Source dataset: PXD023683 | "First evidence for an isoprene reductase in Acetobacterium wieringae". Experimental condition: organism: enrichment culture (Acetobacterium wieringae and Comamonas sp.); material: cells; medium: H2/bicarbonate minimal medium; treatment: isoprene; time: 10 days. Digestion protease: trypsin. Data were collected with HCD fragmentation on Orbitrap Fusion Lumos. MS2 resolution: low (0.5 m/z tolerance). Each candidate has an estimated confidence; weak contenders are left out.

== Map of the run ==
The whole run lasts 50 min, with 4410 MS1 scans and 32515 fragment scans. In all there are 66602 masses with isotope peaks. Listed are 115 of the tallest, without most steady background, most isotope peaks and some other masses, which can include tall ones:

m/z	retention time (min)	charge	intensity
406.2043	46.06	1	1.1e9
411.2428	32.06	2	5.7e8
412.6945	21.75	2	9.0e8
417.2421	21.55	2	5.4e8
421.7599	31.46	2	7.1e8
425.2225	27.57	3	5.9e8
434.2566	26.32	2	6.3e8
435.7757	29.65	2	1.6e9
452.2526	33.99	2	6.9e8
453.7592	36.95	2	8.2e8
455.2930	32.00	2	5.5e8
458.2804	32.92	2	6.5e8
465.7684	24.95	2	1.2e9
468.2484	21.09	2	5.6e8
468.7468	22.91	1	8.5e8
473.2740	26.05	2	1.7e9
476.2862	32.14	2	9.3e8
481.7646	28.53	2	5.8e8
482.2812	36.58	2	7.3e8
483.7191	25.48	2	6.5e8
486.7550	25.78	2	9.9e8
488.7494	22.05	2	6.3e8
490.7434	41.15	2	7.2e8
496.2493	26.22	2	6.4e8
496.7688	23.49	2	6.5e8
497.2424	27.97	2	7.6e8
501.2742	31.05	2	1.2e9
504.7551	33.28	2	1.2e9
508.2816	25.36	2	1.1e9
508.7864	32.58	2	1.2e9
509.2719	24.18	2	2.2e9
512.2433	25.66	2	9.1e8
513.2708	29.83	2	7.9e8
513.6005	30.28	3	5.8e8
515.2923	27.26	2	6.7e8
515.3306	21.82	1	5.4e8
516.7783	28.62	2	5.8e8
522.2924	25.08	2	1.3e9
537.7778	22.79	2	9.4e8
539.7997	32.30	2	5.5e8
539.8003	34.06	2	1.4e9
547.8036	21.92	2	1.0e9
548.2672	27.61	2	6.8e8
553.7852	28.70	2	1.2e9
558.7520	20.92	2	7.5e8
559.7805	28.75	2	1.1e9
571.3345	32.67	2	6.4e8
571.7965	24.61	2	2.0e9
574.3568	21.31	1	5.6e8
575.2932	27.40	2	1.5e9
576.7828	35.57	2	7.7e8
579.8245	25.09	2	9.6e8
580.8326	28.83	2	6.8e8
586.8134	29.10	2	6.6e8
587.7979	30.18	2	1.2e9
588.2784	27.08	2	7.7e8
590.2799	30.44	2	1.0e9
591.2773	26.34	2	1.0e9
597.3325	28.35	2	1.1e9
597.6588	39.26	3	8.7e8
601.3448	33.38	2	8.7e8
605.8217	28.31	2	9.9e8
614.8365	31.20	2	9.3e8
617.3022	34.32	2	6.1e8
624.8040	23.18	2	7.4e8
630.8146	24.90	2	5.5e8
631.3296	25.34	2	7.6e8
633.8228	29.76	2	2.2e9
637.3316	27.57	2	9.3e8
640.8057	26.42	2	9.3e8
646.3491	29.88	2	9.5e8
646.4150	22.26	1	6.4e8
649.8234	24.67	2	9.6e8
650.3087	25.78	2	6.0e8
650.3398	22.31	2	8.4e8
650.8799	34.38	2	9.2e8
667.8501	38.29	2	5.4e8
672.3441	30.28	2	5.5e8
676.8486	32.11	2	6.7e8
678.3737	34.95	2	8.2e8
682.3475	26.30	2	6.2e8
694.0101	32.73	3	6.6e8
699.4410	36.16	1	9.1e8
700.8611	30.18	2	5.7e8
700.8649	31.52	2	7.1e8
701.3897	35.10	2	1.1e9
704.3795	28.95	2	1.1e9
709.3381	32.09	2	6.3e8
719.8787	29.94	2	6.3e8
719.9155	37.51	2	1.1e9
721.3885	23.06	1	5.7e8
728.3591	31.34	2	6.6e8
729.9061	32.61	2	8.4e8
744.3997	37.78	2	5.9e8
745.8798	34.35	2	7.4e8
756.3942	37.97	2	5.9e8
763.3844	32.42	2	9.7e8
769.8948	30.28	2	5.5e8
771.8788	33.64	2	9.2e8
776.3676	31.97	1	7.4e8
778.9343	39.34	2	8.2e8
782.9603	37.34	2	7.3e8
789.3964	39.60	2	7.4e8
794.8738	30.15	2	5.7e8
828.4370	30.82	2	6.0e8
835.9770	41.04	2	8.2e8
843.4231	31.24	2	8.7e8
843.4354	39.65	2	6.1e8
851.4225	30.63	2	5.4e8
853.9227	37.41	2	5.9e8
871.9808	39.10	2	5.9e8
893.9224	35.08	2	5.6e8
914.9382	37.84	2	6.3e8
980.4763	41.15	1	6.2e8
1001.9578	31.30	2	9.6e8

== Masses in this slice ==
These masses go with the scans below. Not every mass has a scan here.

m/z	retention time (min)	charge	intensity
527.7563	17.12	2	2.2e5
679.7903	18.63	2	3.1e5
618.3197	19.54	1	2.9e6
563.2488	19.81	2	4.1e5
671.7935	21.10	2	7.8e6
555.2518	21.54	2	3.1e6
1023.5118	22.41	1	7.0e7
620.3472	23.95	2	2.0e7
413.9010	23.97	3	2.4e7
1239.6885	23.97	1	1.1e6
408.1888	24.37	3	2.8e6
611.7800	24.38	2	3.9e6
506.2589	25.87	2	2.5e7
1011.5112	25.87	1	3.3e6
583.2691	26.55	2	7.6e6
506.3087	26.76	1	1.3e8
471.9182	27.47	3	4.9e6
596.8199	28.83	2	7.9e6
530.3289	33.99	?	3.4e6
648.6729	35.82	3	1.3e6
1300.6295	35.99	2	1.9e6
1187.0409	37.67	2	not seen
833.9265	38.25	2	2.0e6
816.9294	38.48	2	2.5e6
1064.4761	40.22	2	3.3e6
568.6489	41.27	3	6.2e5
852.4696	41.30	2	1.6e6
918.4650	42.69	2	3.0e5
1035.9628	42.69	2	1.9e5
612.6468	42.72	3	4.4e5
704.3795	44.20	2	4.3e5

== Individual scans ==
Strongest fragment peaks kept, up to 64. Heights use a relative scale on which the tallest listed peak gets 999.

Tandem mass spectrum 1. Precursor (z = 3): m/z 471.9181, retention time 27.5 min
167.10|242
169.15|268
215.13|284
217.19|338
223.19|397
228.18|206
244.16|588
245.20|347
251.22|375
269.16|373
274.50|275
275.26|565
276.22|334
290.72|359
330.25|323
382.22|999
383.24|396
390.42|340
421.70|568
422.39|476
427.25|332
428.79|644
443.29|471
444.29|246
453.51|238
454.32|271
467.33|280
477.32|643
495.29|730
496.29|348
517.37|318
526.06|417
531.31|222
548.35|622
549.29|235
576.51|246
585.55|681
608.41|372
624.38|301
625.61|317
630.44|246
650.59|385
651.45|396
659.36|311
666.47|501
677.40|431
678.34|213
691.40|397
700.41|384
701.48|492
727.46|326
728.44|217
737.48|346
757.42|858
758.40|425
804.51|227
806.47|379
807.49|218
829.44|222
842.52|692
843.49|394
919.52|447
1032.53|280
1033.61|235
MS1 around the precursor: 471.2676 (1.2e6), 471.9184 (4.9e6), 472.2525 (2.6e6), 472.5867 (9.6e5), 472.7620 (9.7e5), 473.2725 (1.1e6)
Candidate: IMHLIEEASDKK
Reliability: very high
Peak assignments:
- a2, 217.19
- b2-NH3, 228.18
- y2, 275.26
- b3, 382.22
- y3, 390.42
- a4, 467.33
- y4, 477.32
- b4, 495.29
- y5-NH3, 531.31
- y5, 548.35
- y5 iso1, 549.29
- y10-H2O++, 576.51
- y10++, 585.55
- b5, 608.41
- y6, 677.40
- y6 iso1, 678.34
- b6, 737.48
- y7, 806.47
- y7 iso1, 807.49
- y8, 919.52
- y9, 1032.53
- y9 iso1, 1033.61

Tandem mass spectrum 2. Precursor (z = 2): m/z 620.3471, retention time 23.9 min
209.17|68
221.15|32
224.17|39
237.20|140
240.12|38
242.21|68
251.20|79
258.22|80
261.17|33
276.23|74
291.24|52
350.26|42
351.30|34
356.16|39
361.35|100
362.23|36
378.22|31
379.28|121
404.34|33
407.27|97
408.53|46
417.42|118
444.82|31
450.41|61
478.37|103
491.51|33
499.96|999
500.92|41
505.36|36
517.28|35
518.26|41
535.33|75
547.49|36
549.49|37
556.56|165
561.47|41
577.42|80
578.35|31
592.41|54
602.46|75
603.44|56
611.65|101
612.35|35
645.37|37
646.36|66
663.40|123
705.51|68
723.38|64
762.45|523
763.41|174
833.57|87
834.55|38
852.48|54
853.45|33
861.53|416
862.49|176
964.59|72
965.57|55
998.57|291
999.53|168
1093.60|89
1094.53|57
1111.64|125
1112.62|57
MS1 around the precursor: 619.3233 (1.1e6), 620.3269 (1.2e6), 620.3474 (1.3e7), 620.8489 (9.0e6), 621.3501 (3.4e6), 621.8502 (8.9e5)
Candidate: KLHVVQQMEK
Reliability: very high
Peak assignments:
- b2-H2O, 224.17
- b2, 242.21
- y2-H2O, 258.22
- y2, 276.23
- b3-H2O, 361.35
- b3, 379.28
- y3, 407.27
- b7++, 417.42
- a4, 450.41
- b4, 478.37
- y8++, 499.96
- y4-H2O, 517.28
- y4-NH3, 518.26
- y4, 535.33
- a5, 549.49
- y9++, 556.56
- b5, 577.42
- b5 iso1, 578.35
- precursor-H2O++, 611.65
- y5-H2O, 645.37
- y5-NH3, 646.36
- y5, 663.40
- b6, 705.51
- y6, 762.45
- y6 iso1, 763.41
- b7, 833.57
- b7 iso1, 834.55
- y7, 861.53
- y7 iso1, 862.49
- b8, 964.59
- b8 iso1, 965.57
- y8, 998.57
- y8 iso1, 999.53
- b9, 1093.60
- y9, 1111.64
- y9 iso1, 1112.62

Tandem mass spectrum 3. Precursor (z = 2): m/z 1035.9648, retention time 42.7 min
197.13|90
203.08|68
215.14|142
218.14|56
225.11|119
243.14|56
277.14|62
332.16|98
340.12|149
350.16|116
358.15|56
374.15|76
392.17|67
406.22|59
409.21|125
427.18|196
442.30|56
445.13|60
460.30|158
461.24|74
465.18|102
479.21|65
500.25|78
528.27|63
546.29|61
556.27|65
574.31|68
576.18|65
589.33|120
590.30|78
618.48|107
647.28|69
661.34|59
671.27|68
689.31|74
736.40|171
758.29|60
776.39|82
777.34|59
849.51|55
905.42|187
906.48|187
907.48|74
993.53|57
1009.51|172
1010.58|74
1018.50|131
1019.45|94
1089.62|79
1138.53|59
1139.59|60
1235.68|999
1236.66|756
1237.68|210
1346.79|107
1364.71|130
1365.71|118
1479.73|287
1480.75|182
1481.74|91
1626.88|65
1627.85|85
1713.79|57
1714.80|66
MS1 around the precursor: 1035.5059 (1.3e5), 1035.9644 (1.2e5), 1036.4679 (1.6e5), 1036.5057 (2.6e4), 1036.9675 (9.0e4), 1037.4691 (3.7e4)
Candidate: ELDSFDEPECGLFEEIAK
Reliability: very high
Peak assignments:
- a2, 215.14
- y2, 218.14
- b2-H2O, 225.11
- b2, 243.14
- b3-H2O, 340.12
- b3, 358.15
- b4-H2O, 427.18
- y4-H2O, 442.30
- b4, 445.13
- y4, 460.30
- b5-H2O, 574.31
- y5, 589.33
- y11++, 618.48
- b6-H2O, 689.31
- y6, 736.40
- y7, 849.51
- a8, 905.42
- y8, 906.48
- y8 iso1, 907.48
- y9, 1009.51
- y9 iso1, 1010.58
- y10, 1138.53
- y11, 1235.68
- y11 iso1, 1236.66
- y12, 1364.71
- y12 iso1, 1365.71
- y13, 1479.73
- y13 iso1, 1480.75
- y14, 1626.88
- y15, 1713.79
- y15 iso1, 1714.80

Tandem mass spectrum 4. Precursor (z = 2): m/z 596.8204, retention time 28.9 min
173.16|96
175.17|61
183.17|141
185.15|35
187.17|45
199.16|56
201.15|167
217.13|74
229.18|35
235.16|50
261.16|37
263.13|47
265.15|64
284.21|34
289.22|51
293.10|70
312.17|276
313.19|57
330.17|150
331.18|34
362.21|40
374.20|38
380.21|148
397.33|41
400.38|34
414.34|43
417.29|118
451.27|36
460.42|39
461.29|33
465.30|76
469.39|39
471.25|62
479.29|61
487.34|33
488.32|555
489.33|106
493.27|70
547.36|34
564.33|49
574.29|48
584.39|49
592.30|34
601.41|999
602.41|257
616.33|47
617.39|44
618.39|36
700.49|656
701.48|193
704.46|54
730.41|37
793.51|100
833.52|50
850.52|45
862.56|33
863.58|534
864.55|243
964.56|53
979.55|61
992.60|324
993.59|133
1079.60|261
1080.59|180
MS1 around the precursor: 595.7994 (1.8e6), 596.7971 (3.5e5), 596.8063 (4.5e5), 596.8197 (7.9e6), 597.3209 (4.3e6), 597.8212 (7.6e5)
Candidate: LSEYVIAQNR
Reliability: very high
Peak assignments:
- a2, 173.16
- y1, 175.17
- b2-H2O, 183.17
- b2, 201.15
- y2, 289.22
- b3-H2O, 312.17
- b3, 330.17
- y3, 417.29
- a4, 465.30
- y4-NH3, 471.25
- y4, 488.32
- y4 iso1, 489.33
- b4, 493.27
- a5, 564.33
- b5-H2O, 574.29
- y5-NH3, 584.39
- b5, 592.30
- y5, 601.41
- y5 iso1, 602.41
- y6, 700.49
- y6 iso1, 701.48
- y7, 863.58
- y7 iso1, 864.55
- y8, 992.60
- y8 iso1, 993.59
- y9, 1079.60
- y9 iso1, 1080.59

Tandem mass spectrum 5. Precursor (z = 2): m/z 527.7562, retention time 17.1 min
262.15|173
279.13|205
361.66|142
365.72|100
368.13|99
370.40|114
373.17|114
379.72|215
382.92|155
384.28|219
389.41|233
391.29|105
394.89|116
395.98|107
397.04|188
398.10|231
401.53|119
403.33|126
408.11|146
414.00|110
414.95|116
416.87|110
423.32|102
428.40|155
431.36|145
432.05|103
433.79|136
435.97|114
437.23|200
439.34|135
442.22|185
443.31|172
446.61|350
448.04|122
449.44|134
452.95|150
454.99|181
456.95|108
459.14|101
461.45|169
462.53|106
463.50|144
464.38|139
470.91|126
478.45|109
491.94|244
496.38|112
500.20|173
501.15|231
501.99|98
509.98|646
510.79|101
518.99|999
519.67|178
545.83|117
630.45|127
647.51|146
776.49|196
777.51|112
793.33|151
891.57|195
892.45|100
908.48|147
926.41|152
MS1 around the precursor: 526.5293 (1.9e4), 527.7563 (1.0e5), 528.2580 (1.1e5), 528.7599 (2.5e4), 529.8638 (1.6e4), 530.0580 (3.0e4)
Candidate: YDEKKEDK
Reliability: very high
Peak assignments:
- y2, 262.15
- b2, 279.13
- y3, 391.29
- b3, 408.11
- y7++, 446.61
- precursor-H2O++, 518.99
- y5, 647.51
- y6, 776.49
- y6 iso1, 777.51
- b6, 793.33
- y7, 891.57
- y7 iso1, 892.45
- b7, 908.48

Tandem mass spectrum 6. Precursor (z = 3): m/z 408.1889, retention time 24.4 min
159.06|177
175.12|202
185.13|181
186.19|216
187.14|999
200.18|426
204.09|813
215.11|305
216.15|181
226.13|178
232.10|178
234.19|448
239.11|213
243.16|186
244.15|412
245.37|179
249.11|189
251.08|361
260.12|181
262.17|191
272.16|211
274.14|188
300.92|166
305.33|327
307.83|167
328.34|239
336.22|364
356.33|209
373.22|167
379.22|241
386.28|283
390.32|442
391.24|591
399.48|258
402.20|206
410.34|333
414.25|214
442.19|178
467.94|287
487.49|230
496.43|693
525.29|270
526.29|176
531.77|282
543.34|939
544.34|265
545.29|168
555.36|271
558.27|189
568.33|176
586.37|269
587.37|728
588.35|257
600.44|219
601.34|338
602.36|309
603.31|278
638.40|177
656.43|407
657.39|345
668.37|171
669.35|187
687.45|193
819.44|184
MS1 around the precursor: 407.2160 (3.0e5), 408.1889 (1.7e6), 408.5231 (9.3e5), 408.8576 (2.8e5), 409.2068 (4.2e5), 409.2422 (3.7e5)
Candidate: C[Carbamidomethyl]AGDYLHTASK
Reliability: very high
Peak assignments:
- a2, 204.09
- b2, 232.10
- y2, 234.19
- y5++, 272.16
- y3, 305.33
- y7++, 410.34
- y8++, 467.94
- y9++, 496.43
- y10++, 531.77
- y5, 543.34
- y5 iso1, 544.34
- y6, 656.43
- y7, 819.44

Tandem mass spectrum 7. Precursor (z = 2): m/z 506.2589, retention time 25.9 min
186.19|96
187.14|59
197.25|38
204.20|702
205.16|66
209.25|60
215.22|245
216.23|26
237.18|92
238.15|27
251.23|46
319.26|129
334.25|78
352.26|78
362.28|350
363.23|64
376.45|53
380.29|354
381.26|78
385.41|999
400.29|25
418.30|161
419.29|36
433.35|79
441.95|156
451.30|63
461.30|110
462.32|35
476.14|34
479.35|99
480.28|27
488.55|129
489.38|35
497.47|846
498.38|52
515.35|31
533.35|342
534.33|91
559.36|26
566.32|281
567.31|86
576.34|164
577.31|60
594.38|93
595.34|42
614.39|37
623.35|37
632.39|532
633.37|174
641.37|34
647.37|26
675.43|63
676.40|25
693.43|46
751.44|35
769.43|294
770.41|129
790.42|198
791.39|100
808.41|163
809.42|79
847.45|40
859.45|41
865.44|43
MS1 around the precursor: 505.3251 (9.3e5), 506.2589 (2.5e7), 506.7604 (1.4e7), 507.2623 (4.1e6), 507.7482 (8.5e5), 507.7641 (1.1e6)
Candidate: ELHVDVDGK
Reliability: very high
Peak assignments:
- y2-H2O, 186.19
- y2, 204.20
- a2, 215.22
- y3, 319.26
- a3, 352.26
- b3-H2O, 362.28
- b3-H2O iso1, 363.23
- b3, 380.29
- b3 iso1, 381.26
- y7++, 385.41
- y4-H2O, 400.29
- y4, 418.30
- y4 iso1, 419.29
- y8++, 441.95
- a4, 451.30
- b4-H2O, 461.30
- b4-H2O iso1, 462.32
- b4, 479.35
- b4 iso1, 480.28
- precursor-H2O++, 497.47
- y5-H2O, 515.35
- y5, 533.35
- y5 iso1, 534.33
- a5, 566.32
- b5-H2O, 576.34
- b5-H2O iso1, 577.31
- b5, 594.38
- b5 iso1, 595.34
- y6-H2O, 614.39
- y6, 632.39
- y6 iso1, 633.37
- b6-H2O, 675.43
- b6-H2O iso1, 676.40
- b6, 693.43
- y7-H2O, 751.44
- y7, 769.43
- y7 iso1, 770.41
- b7-H2O, 790.42
- b7-H2O iso1, 791.39
- b7, 808.41
- b7 iso1, 809.42
- b8-H2O, 847.45
- b8, 865.44

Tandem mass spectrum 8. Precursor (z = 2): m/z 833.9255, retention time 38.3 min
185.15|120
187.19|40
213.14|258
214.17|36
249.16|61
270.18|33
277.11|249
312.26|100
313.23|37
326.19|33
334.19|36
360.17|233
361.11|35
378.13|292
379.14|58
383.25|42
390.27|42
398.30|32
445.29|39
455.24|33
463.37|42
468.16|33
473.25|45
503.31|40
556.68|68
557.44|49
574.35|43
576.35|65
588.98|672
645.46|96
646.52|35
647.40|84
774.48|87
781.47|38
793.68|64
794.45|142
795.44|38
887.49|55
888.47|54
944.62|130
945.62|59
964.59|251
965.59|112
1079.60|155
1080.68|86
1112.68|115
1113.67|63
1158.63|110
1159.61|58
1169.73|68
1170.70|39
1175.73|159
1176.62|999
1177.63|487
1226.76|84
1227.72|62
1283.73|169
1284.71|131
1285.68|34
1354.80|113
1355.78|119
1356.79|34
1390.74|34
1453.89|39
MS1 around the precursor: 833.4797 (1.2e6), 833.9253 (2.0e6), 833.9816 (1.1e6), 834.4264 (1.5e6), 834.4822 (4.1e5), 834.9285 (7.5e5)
Candidate: FETLPN[Deamidated]GLFAGSISGR
Reliability: high
Peak assignments:
- a2, 249.16
- b2, 277.11
- b3-H2O, 360.17
- b3-H2O iso1, 361.11
- b3, 378.13
- b3 iso1, 379.14
- y9-H2O++, 445.29
- a4, 463.37
- b4-H2O, 473.25
- y6, 576.35
- y12++, 588.98
- y13++, 645.46
- y7, 647.40
- y8, 794.45
- y8 iso1, 795.44
- y10, 964.59
- y10 iso1, 965.59
- y11, 1079.60
- y11 iso1, 1080.68
- y12-H2O, 1158.63
- y12, 1176.62
- y12 iso1, 1177.63
- y14, 1390.74

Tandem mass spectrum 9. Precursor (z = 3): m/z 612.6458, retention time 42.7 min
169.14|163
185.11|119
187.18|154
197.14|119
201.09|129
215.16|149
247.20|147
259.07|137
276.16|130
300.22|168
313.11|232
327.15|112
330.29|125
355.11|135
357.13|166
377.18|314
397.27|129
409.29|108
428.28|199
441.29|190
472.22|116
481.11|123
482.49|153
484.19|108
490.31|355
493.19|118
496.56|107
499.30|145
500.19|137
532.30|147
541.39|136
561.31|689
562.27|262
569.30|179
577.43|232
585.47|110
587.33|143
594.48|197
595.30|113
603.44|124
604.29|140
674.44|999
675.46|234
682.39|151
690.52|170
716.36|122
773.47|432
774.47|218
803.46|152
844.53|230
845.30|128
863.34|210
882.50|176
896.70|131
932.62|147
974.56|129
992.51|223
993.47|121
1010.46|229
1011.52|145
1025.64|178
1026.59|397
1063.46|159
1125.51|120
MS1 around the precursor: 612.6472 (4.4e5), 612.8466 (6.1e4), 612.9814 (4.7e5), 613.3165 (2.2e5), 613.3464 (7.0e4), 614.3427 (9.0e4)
Candidate: LEEQSFEEAVLALTEK
Reliability: very high
Peak assignments:
- a2, 215.16
- y2, 276.16
- y3, 377.18
- a4 or y4-H2O, 472.22
- y4, 490.31
- b9++, 532.30
- y5, 561.31
- y5 iso1, 562.27
- b5-H2O, 569.30
- b5, 587.33
- y6, 674.44
- y6 iso1, 675.46
- b6-H2O, 716.36
- y7, 773.47
- y7 iso1, 774.47
- y8, 844.53
- b7, 863.34
- b8, 992.51
- b8 iso1, 993.47
- b9, 1063.46

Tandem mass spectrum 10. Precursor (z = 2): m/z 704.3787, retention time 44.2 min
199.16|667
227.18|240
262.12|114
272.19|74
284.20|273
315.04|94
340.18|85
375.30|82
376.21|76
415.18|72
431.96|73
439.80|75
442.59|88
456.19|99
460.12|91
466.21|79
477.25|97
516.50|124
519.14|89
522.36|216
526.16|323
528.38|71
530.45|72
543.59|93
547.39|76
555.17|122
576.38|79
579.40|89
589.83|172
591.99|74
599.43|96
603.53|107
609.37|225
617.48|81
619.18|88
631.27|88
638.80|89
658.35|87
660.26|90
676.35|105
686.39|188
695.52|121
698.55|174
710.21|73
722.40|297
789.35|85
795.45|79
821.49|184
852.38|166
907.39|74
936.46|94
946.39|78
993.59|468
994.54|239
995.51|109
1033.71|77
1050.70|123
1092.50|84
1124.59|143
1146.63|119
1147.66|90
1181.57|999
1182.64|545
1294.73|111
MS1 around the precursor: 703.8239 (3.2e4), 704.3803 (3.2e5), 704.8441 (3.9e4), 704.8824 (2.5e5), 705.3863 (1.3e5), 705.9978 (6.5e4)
Candidate: ILGMGDVLSFIDK
Reliability: very high
Peak assignments:
- a2, 199.16
- b2, 227.18
- y2, 262.12
- b3, 284.20
- y3, 375.30
- b4, 415.18
- y4, 522.36
- y5, 609.37
- a7, 658.35
- b7, 686.39
- precursor-H2O++, 695.52
- y6, 722.40
- y7, 821.49
- y8, 936.46
- y9, 993.59
- y9 iso1, 994.54
- b10, 1033.71
- y10, 1124.59
- b11, 1146.63
- b11 iso1, 1147.66
- y11, 1181.57
- y11 iso1, 1182.64
- y12, 1294.73

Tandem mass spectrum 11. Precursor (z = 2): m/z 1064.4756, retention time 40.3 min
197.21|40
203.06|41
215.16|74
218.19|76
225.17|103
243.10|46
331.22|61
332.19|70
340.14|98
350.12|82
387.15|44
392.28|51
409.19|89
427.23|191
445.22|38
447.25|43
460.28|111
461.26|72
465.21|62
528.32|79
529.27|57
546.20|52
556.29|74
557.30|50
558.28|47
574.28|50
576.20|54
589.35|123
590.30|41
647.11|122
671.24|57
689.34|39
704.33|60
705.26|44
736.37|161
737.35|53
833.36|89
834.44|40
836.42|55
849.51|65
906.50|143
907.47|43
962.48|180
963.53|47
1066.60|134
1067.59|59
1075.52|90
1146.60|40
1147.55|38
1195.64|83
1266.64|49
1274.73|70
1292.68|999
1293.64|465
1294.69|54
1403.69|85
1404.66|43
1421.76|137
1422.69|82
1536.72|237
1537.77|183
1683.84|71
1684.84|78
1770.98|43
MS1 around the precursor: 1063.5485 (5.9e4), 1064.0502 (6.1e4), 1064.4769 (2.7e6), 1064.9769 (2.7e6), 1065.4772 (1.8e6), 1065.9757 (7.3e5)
Relative to scan 3, this peptide measures about 57.02 Da heavier. Shared peaks include that scan's b2, b4, y2, y4, y5, y6, y7 and y8. Shifted by that mass, divided by the ion's charge: scan 3's y9 to 1066.60, y10 to 1195.64, y11 to 1292.68, y11++ to 647.11, y12 to 1421.76.
Candidate: ELDSFDEPEC[Carbamidomethyl]GLFEEIAK
Reliability: very high
Peak assignments:
- a2, 215.16
- y2, 218.19
- b2-H2O, 225.17
- b2, 243.10
- y3, 331.22
- b3-H2O, 340.14
- b4-H2O, 427.23
- b4, 445.22
- y4, 460.28
- b5-H2O, 574.28
- y5, 589.35
- y5 iso1, 590.30
- y11++, 647.11
- b6-H2O, 689.34
- y6, 736.37
- y6 iso1, 737.35
- y14-H2O++, 833.36
- b7, 836.42
- y7, 849.51
- y8, 906.50
- y8 iso1, 907.47
- y9, 1066.60
- y9 iso1, 1067.59
- y10, 1195.64
- y11-H2O, 1274.73
- y11, 1292.68
- y11 iso1, 1293.64
- y12-H2O, 1403.69
- y12, 1421.76
- y12 iso1, 1422.69
- y13, 1536.72
- y13 iso1, 1537.77
- y14, 1683.84
- y14 iso1, 1684.84

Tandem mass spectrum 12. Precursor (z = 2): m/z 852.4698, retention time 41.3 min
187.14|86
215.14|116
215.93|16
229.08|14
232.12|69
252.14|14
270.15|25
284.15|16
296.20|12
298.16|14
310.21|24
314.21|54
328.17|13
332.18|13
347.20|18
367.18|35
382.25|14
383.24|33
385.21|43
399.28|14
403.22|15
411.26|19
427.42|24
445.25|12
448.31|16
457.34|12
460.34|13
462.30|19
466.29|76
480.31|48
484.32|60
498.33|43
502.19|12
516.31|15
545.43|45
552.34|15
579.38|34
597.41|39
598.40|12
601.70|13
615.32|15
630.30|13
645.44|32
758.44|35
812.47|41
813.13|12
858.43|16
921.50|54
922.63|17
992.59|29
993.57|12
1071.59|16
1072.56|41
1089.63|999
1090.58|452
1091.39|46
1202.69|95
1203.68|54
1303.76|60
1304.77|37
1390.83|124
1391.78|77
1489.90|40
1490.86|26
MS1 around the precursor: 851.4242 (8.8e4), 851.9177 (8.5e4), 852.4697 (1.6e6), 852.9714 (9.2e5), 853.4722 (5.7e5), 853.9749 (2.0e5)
Candidate: TLVSTLPAYLNALDGR
Reliability: very high
Peak assignments:
- a2, 187.14
- b2, 215.14
- y2, 232.12
- b3, 314.21
- y3, 347.20
- b4-H2O, 383.24
- b5-H2O, 484.32
- y10++, 545.43
- b6-H2O, 597.41
- b6-H2O iso1, 598.40
- y6, 645.44
- y7, 758.44
- y8, 921.50
- y8 iso1, 922.63
- y9, 992.59
- y9 iso1, 993.57
- y10-NH3, 1072.56
- y10, 1089.63
- y10 iso1, 1090.58
- y11, 1202.69
- y11 iso1, 1203.68
- y12, 1303.76
- y12 iso1, 1304.77
- y13, 1390.83
- y13 iso1, 1391.78
- y14, 1489.90
- y14 iso1, 1490.86

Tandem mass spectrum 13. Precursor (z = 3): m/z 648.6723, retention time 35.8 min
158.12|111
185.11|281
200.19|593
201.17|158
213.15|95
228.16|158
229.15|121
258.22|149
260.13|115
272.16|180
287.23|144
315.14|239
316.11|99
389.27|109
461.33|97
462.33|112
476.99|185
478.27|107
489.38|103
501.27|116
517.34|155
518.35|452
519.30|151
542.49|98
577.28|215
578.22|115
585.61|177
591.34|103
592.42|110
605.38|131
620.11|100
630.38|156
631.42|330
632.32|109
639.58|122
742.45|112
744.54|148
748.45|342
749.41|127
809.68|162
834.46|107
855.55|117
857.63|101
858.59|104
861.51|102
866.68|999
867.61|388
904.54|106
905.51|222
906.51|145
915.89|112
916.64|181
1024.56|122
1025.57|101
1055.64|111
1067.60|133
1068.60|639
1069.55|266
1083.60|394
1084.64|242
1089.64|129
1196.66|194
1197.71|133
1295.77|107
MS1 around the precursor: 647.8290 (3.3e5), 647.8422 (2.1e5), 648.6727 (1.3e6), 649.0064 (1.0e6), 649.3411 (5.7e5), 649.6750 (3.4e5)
Candidate: LVDEERIPMIVMGTQGR
Reliability: very high
Peak assignments:
- y1-NH3, 158.12
- b2, 213.15
- y4, 461.33
- b8++, 476.99
- y5-NH3, 501.27
- y5, 518.35
- y5 iso1, 519.30
- b9++, 542.49
- y6-H2O, 631.42
- y6-H2O iso1, 632.32
- b11-H2O++, 639.58
- b6 or b13++, 742.45
- y13++, 744.54
- y7, 748.45
- y7 iso1, 749.41
- b7, 855.55
- y8, 861.51
- y15++, 866.68
- y16++, 915.89
- b9, 1083.60
- b9 iso1, 1084.64
- y10, 1089.64
- b10, 1196.66
- b10 iso1, 1197.71
- b11, 1295.77

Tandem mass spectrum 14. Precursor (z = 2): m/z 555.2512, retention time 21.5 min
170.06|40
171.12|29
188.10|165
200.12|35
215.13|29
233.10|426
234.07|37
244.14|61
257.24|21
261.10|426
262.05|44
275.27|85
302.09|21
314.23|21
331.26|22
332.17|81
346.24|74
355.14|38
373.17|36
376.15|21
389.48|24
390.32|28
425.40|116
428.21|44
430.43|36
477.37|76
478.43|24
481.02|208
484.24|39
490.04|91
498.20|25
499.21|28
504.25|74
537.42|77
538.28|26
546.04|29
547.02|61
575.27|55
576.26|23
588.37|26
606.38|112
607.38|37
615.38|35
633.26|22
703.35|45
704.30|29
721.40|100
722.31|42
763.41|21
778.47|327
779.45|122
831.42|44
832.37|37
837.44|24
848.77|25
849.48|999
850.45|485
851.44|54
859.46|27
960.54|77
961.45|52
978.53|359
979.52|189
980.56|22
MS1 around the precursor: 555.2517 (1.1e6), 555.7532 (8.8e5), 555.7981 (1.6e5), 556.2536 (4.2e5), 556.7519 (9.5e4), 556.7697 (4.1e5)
Candidate: MEAGDEMAKK
Reliability: very high
Peak assignments:
- a2, 233.10
- y2-H2O, 257.24
- b2, 261.10
- y2, 275.27
- b3-H2O, 314.23
- b3, 332.17
- y3, 346.24
- y8++, 425.40
- y4, 477.37
- y4 iso1, 478.43
- y9-H2O++, 481.02
- y9++, 490.04
- b5, 504.25
- y5-H2O, 588.37
- y5, 606.38
- y5 iso1, 607.38
- b6, 633.26
- y6-H2O, 703.35
- y6, 721.40
- y6 iso1, 722.31
- y7, 778.47
- y7 iso1, 779.45
- y8-H2O, 831.42
- y8, 849.48
- y8 iso1, 850.45
- y9-H2O, 960.54
- y9, 978.53
- y9 iso1, 979.52

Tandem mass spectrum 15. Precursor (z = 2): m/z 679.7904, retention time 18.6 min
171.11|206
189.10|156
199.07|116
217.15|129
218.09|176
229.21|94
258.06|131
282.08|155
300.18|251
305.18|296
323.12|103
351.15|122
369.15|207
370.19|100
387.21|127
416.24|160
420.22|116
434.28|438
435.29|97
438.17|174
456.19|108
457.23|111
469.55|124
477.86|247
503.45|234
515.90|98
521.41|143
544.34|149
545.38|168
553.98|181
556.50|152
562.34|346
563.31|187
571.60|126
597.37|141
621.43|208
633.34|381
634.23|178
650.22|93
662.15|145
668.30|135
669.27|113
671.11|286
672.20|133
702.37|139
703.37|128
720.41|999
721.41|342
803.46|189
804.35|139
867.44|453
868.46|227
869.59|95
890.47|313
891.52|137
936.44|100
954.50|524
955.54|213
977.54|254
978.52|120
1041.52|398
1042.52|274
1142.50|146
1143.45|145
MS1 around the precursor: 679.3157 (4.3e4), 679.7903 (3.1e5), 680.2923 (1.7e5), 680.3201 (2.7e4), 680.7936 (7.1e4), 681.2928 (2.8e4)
Candidate: ESTSSM[Oxidation]SAQESAK
Reliability: very high
Peak assignments:
- a2, 189.10
- b2-H2O, 199.07
- b2, 217.15
- y2, 218.09
- b3-H2O, 300.18
- y3, 305.18
- b4-H2O, 387.21
- y4-H2O, 416.24
- y4, 434.28
- y4 iso1, 435.29
- y9++, 477.86
- y10++, 521.41
- y5-H2O, 544.34
- y5, 562.34
- y6, 633.34
- y6 iso1, 634.23
- precursor-H2O++, 671.11
- y7-H2O, 702.37
- y7, 720.41
- y7 iso1, 721.41
- y8, 867.44
- y8 iso1, 868.46
- y9-H2O, 936.44
- y9, 954.50
- y9 iso1, 955.54
- y10, 1041.52
- y10 iso1, 1042.52
- y11, 1142.50

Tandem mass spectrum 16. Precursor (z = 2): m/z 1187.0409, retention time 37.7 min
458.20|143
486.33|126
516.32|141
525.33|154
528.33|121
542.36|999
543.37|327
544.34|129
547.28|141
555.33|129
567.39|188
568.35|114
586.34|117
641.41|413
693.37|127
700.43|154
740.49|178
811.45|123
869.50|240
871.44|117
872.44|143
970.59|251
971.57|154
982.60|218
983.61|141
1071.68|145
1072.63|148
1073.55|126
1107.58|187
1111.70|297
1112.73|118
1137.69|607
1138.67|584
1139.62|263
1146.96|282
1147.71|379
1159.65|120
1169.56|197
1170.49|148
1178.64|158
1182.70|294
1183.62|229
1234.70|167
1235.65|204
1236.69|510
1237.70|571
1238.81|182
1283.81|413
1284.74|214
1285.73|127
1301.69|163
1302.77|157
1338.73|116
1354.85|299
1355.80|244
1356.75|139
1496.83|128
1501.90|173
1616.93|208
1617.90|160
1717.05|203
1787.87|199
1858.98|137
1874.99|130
Candidate: YGMM[Oxidation]EEDFATAELEVVPAGAAR
Reliability: low
Other candidates: YGM[Oxidation]MEEDFATAELEVVPAGAAR (low)
Positional isomers that this scan does not fully resolve.
Peak assignments (first sequence):
- y6-NH3, 525.33
- y6, 542.36
- y6 iso1, 543.37
- y7, 641.41
- y8, 740.49
- y9, 869.50
- b7, 872.44
- y10, 982.60
- y10 iso1, 983.61
- y11, 1111.70
- y11 iso1, 1112.73
- y12, 1182.70
- y12 iso1, 1183.62
- y13, 1283.81
- y13 iso1, 1284.74
- y14, 1354.85
- y14 iso1, 1355.80
- y15, 1501.90
- y16, 1616.93
- y16 iso1, 1617.90
- y18, 1874.99

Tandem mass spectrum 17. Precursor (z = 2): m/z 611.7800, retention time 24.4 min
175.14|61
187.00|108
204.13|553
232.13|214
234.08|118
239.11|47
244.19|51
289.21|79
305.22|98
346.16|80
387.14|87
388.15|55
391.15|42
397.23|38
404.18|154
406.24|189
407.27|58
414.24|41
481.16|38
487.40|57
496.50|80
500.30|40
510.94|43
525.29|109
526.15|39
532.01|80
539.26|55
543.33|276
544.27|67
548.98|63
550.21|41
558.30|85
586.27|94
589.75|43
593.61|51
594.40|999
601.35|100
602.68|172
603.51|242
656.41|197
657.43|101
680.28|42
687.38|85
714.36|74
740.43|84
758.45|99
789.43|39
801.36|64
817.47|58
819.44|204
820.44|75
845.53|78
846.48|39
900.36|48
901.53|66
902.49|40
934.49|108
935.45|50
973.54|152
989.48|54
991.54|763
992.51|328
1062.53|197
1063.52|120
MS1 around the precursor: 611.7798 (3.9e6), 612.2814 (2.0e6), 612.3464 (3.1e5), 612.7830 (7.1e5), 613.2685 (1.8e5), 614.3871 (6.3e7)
Same neutral mass as scan 6, in a different charge state and at about the same time. The peaks in common include scan 6's b2, y2, y3, y5, y6, y7 and y10++.
Candidate: C[Carbamidomethyl]AGDYLHTASK
Reliability: very high
Peak assignments:
- a2, 204.13
- b2, 232.13
- y2, 234.08
- b3, 289.21
- y3, 305.22
- b4-NH3, 387.14
- b4, 404.18
- y4, 406.24
- y4 iso1, 407.27
- y5-H2O, 525.29
- y5-H2O iso1, 526.15
- y10++, 532.01
- y5, 543.33
- y5 iso1, 544.27
- precursor-H2O++, 602.68
- y6, 656.41
- y6 iso1, 657.43
- b6, 680.28
- a7, 789.43
- y7-H2O, 801.36
- b7, 817.47
- y7, 819.44
- y7 iso1, 820.44
- b8-H2O, 900.36
- y8, 934.49
- y8 iso1, 935.45
- y9-H2O, 973.54
- b9, 989.48
- y9, 991.54
- y9 iso1, 992.51
- y10, 1062.53
- y10 iso1, 1063.52

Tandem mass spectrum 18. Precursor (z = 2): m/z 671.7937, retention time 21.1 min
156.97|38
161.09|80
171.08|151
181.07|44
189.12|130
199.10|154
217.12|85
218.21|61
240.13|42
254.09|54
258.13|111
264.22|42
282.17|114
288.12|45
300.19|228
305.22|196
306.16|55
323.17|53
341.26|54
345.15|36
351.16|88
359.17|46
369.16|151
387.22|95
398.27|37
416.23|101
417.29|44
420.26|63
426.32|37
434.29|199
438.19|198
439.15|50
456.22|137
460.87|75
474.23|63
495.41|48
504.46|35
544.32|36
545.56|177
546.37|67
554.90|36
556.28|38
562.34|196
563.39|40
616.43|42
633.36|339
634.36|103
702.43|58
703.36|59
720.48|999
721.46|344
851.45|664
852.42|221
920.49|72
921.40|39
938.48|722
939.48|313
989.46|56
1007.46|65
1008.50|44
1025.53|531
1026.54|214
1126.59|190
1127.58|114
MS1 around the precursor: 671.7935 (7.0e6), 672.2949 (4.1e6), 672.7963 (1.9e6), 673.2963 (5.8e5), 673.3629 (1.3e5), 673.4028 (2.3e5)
Compared with scan 15, this peptide measures about 15.99 Da lighter. The peaks in common include that scan's b2, y2, y3, y4, y5, y6 and y7. Moved by the same mass: that scan's y8 to 851.45, y9 to 938.48, y10 to 1025.53, y11 to 1126.59.
Candidate: ESTSSMSAQESAK
Reliability: very high
Peak assignments:
- a2, 189.12
- b2-H2O, 199.10
- b2, 217.12
- y2, 218.21
- y3-NH3, 288.12
- b3-H2O, 300.19
- y3, 305.22
- b4-H2O, 387.22
- y4-H2O, 416.23
- y8++, 426.32
- y4, 434.29
- b5-H2O, 474.23
- y5-H2O, 544.32
- y5, 562.34
- y5 iso1, 563.39
- y6-NH3, 616.43
- y6, 633.36
- y6 iso1, 634.36
- y7-H2O, 702.43
- y7-NH3, 703.36
- y7, 720.48
- y7 iso1, 721.46
- y8, 851.45
- y8 iso1, 852.42
- y9-H2O, 920.49
- y9, 938.48
- y9 iso1, 939.48
- y10-H2O, 1007.46
- y10, 1025.53
- y10 iso1, 1026.54
- y11, 1126.59
- y11 iso1, 1127.58

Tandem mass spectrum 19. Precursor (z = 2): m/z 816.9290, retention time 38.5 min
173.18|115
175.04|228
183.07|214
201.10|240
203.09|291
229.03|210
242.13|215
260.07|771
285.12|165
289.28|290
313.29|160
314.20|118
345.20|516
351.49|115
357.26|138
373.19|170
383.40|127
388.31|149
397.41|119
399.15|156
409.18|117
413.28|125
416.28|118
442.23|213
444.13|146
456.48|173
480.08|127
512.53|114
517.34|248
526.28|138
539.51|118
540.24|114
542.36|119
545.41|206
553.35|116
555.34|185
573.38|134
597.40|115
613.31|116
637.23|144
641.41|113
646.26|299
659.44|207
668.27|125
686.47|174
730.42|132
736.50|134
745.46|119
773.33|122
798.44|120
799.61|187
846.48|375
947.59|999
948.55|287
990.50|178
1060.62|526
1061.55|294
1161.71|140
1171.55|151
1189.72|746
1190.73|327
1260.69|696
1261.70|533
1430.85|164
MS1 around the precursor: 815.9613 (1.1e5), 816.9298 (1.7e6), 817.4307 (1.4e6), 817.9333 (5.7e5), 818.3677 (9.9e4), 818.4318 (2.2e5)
Candidate: MAGLAELTTVEEVAAK
Reliability: very high
Peak assignments:
- a2, 175.04
- y2-NH3, 201.10
- b2, 203.09
- b3-H2O, 242.13
- b3, 260.07
- y3, 289.28
- a4, 345.20
- b4, 373.19
- y4, 388.31
- a5, 416.28
- b5, 444.13
- y5, 517.34
- b6-H2O, 555.34
- b6, 573.38
- y6, 646.26
- b7-H2O, 668.27
- b7, 686.47
- y7, 745.46
- y8, 846.48
- y9, 947.59
- y9 iso1, 948.55
- y10, 1060.62
- y10 iso1, 1061.55
- y11, 1189.72
- y11 iso1, 1190.73
- y12, 1260.69
- y12 iso1, 1261.70
- y14, 1430.85

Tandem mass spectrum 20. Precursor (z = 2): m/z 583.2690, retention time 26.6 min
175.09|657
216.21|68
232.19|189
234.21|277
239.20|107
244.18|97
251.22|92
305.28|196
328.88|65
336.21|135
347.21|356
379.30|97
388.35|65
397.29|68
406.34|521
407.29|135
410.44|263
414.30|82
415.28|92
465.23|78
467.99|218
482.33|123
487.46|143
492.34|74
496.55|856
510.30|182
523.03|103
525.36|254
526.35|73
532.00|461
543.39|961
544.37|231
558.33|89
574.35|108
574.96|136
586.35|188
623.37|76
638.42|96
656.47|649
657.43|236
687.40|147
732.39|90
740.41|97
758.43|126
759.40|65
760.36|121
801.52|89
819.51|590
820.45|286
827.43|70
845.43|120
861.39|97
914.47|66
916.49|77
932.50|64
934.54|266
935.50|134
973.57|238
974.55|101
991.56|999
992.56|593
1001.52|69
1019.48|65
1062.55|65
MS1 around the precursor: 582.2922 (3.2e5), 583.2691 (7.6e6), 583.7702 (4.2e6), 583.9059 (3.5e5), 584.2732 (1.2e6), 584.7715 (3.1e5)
Compared with scan 6, the neutral mass is about 57.02 Da lighter. The peaks in common include that scan's y3, y5, y6, y7, y7++, y8++, y9++ and y10++. Shifted by that mass: that scan's b2 to 175.09.
Candidate: CAGDYLHTASK
Reliability: very high
Peak assignments:
- b2, 175.09
- y2-H2O, 216.21
- b3, 232.19
- y2, 234.21
- y3, 305.28
- y6++, 328.88
- b4, 347.21
- y4-H2O, 388.35
- y4, 406.34
- y4 iso1, 407.29
- y7++, 410.44
- y8++, 467.99
- b5-H2O, 492.34
- y9++, 496.55
- b5, 510.30
- y5-H2O, 525.36
- y10++, 532.00
- y5, 543.39
- y5 iso1, 544.37
- precursor-H2O++, 574.35
- b6, 623.37
- y6-H2O, 638.42
- y6, 656.47
- y6 iso1, 657.43
- a7, 732.39
- b7, 760.36
- y7-H2O, 801.52
- y7, 819.51
- y7 iso1, 820.45
- b8, 861.39
- b9-H2O, 914.47
- y8-H2O, 916.49
- b9, 932.50
- y8, 934.54
- y8 iso1, 935.50
- y9-H2O, 973.57
- y9, 991.56
- y9 iso1, 992.56
- b10-H2O, 1001.52
- b10, 1019.48
- y10, 1062.55

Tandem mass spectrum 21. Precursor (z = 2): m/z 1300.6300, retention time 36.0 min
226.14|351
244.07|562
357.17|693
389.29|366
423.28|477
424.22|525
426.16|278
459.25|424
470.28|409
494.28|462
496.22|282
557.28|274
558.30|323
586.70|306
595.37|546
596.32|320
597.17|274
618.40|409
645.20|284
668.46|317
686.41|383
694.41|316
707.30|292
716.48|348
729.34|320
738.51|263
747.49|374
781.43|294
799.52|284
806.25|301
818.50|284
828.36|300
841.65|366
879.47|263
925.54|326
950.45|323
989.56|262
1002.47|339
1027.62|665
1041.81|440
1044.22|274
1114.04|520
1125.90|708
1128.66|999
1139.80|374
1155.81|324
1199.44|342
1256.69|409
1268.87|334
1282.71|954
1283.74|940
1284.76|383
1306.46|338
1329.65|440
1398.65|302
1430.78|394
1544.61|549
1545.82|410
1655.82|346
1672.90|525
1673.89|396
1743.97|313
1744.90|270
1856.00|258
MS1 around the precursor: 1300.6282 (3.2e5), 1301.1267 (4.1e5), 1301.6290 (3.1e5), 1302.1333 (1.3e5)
Candidate: GSVIISGDQAQNTSNTGEFVTAFEK
Reliability: very high
Peak assignments:
- b3-H2O, 226.14
- b3, 244.07
- b4, 357.17
- y3, 423.28
- b5, 470.28
- y4, 494.28
- b6, 557.28
- y5, 595.37
- y6, 694.41
- y13-H2O++ or y13-NH3++, 707.30
- b8, 729.34
- y7, 841.65
- y9, 1027.62
- y10, 1128.66
- y12, 1329.65
- y13, 1430.78
- y14, 1544.61
- y15, 1672.90
- y15 iso1, 1673.89
- y16, 1743.97
- y16 iso1, 1744.90

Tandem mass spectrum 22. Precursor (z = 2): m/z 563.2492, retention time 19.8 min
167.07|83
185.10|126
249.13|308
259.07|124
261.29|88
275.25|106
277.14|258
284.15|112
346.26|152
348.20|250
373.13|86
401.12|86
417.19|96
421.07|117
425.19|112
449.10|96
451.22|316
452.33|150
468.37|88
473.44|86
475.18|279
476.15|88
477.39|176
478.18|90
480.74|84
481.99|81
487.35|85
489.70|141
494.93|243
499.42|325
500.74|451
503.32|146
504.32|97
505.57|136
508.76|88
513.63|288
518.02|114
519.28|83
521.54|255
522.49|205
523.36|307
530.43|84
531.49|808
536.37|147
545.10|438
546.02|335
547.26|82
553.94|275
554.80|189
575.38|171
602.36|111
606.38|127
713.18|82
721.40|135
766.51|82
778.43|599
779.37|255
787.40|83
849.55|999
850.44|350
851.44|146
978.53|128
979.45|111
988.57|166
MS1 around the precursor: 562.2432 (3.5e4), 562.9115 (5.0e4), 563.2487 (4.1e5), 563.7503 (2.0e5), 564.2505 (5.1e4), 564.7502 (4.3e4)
Relative to scan 14, the neutral mass is about 16.00 Da heavier. Shared peaks include scan 14's y2, y3, y4, y5, y6, y7, y8 and y9. Shifted by that mass: that scan's b2 to 277.14, b3 to 348.20.
Candidate: M[Oxidation]EAGDEMAKK
Reliability: very high
Peak assignments:
- a2, 249.13
- b2-H2O, 259.07
- y2, 275.25
- b2, 277.14
- y3, 346.26
- b3, 348.20
- y4, 477.39
- y5, 606.38
- y6, 721.40
- y7, 778.43
- y7 iso1, 779.37
- y8, 849.55
- y8 iso1, 850.44
- y9, 978.53

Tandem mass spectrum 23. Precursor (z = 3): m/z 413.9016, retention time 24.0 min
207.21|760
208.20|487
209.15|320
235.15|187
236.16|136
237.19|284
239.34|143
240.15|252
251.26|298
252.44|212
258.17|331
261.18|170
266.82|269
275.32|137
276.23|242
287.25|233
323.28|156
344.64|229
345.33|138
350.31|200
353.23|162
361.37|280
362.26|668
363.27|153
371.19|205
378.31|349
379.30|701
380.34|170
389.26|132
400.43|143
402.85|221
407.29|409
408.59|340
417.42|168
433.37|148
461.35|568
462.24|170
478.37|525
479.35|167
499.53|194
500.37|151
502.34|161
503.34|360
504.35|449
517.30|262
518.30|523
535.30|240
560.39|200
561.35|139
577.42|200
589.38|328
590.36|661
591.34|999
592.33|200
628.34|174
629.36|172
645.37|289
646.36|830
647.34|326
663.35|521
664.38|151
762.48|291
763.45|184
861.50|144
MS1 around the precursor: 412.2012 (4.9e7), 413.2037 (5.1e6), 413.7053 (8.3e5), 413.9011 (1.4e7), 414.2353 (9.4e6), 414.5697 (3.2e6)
Same neutral mass as scan 2, in a different charge state and at about the same time. Recurring here: scan 2's b5, b7++, y2, y3, y4, y5, y6 and y7.
Candidate: KLHVVQQMEK
Reliability: very high
Peak assignments:
- y2, 276.23
- b6++, 353.23
- b3-NH3, 362.26
- b3-NH3 iso1, 363.27
- b3, 379.30
- b3 iso1, 380.34
- y3-H2O, 389.26
- y3, 407.29
- b7++, 417.42
- b4-NH3, 461.35
- b4-NH3 iso1, 462.24
- b4, 478.37
- b4 iso1, 479.35
- y4-H2O, 517.30
- y4, 535.30
- b5, 577.42
- y5, 663.35
- y5 iso1, 664.38
- y6, 762.48
- y6 iso1, 763.45
- y7, 861.50

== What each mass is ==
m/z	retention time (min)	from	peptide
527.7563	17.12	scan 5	YDEKKEDK
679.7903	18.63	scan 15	ESTSSM[Oxidation]SAQESAK
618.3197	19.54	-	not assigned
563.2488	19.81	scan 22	M[Oxidation]EAGDEMAKK
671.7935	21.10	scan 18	ESTSSMSAQESAK
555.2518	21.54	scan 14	MEAGDEMAKK
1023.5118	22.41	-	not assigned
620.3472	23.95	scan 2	KLHVVQQMEK
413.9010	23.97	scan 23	KLHVVQQMEK
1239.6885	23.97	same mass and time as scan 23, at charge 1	KLHVVQQMEK
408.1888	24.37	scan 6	C[Carbamidomethyl]AGDYLHTASK
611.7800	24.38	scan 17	C[Carbamidomethyl]AGDYLHTASK
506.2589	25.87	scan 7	ELHVDVDGK
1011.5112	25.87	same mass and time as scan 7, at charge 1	ELHVDVDGK
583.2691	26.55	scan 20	CAGDYLHTASK
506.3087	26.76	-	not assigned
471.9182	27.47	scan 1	IMHLIEEASDKK
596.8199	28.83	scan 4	LSEYVIAQNR
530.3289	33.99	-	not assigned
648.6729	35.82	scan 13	LVDEERIPMIVMGTQGR
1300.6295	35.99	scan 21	GSVIISGDQAQNTSNTGEFVTAFEK
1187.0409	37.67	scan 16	YGMM[Oxidation]EEDFATAELEVVPAGAAR (site uncertain)
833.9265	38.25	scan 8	FETLPN[Deamidated]GLFAGSISGR
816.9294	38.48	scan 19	MAGLAELTTVEEVAAK
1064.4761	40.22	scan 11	ELDSFDEPEC[Carbamidomethyl]GLFEEIAK
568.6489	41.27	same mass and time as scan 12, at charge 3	TLVSTLPAYLNALDGR
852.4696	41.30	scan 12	TLVSTLPAYLNALDGR
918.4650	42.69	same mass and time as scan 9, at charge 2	LEEQSFEEAVLALTEK
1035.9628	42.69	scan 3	ELDSFDEPECGLFEEIAK
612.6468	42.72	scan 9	LEEQSFEEAVLALTEK
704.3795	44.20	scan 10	ILGMGDVLSFIDK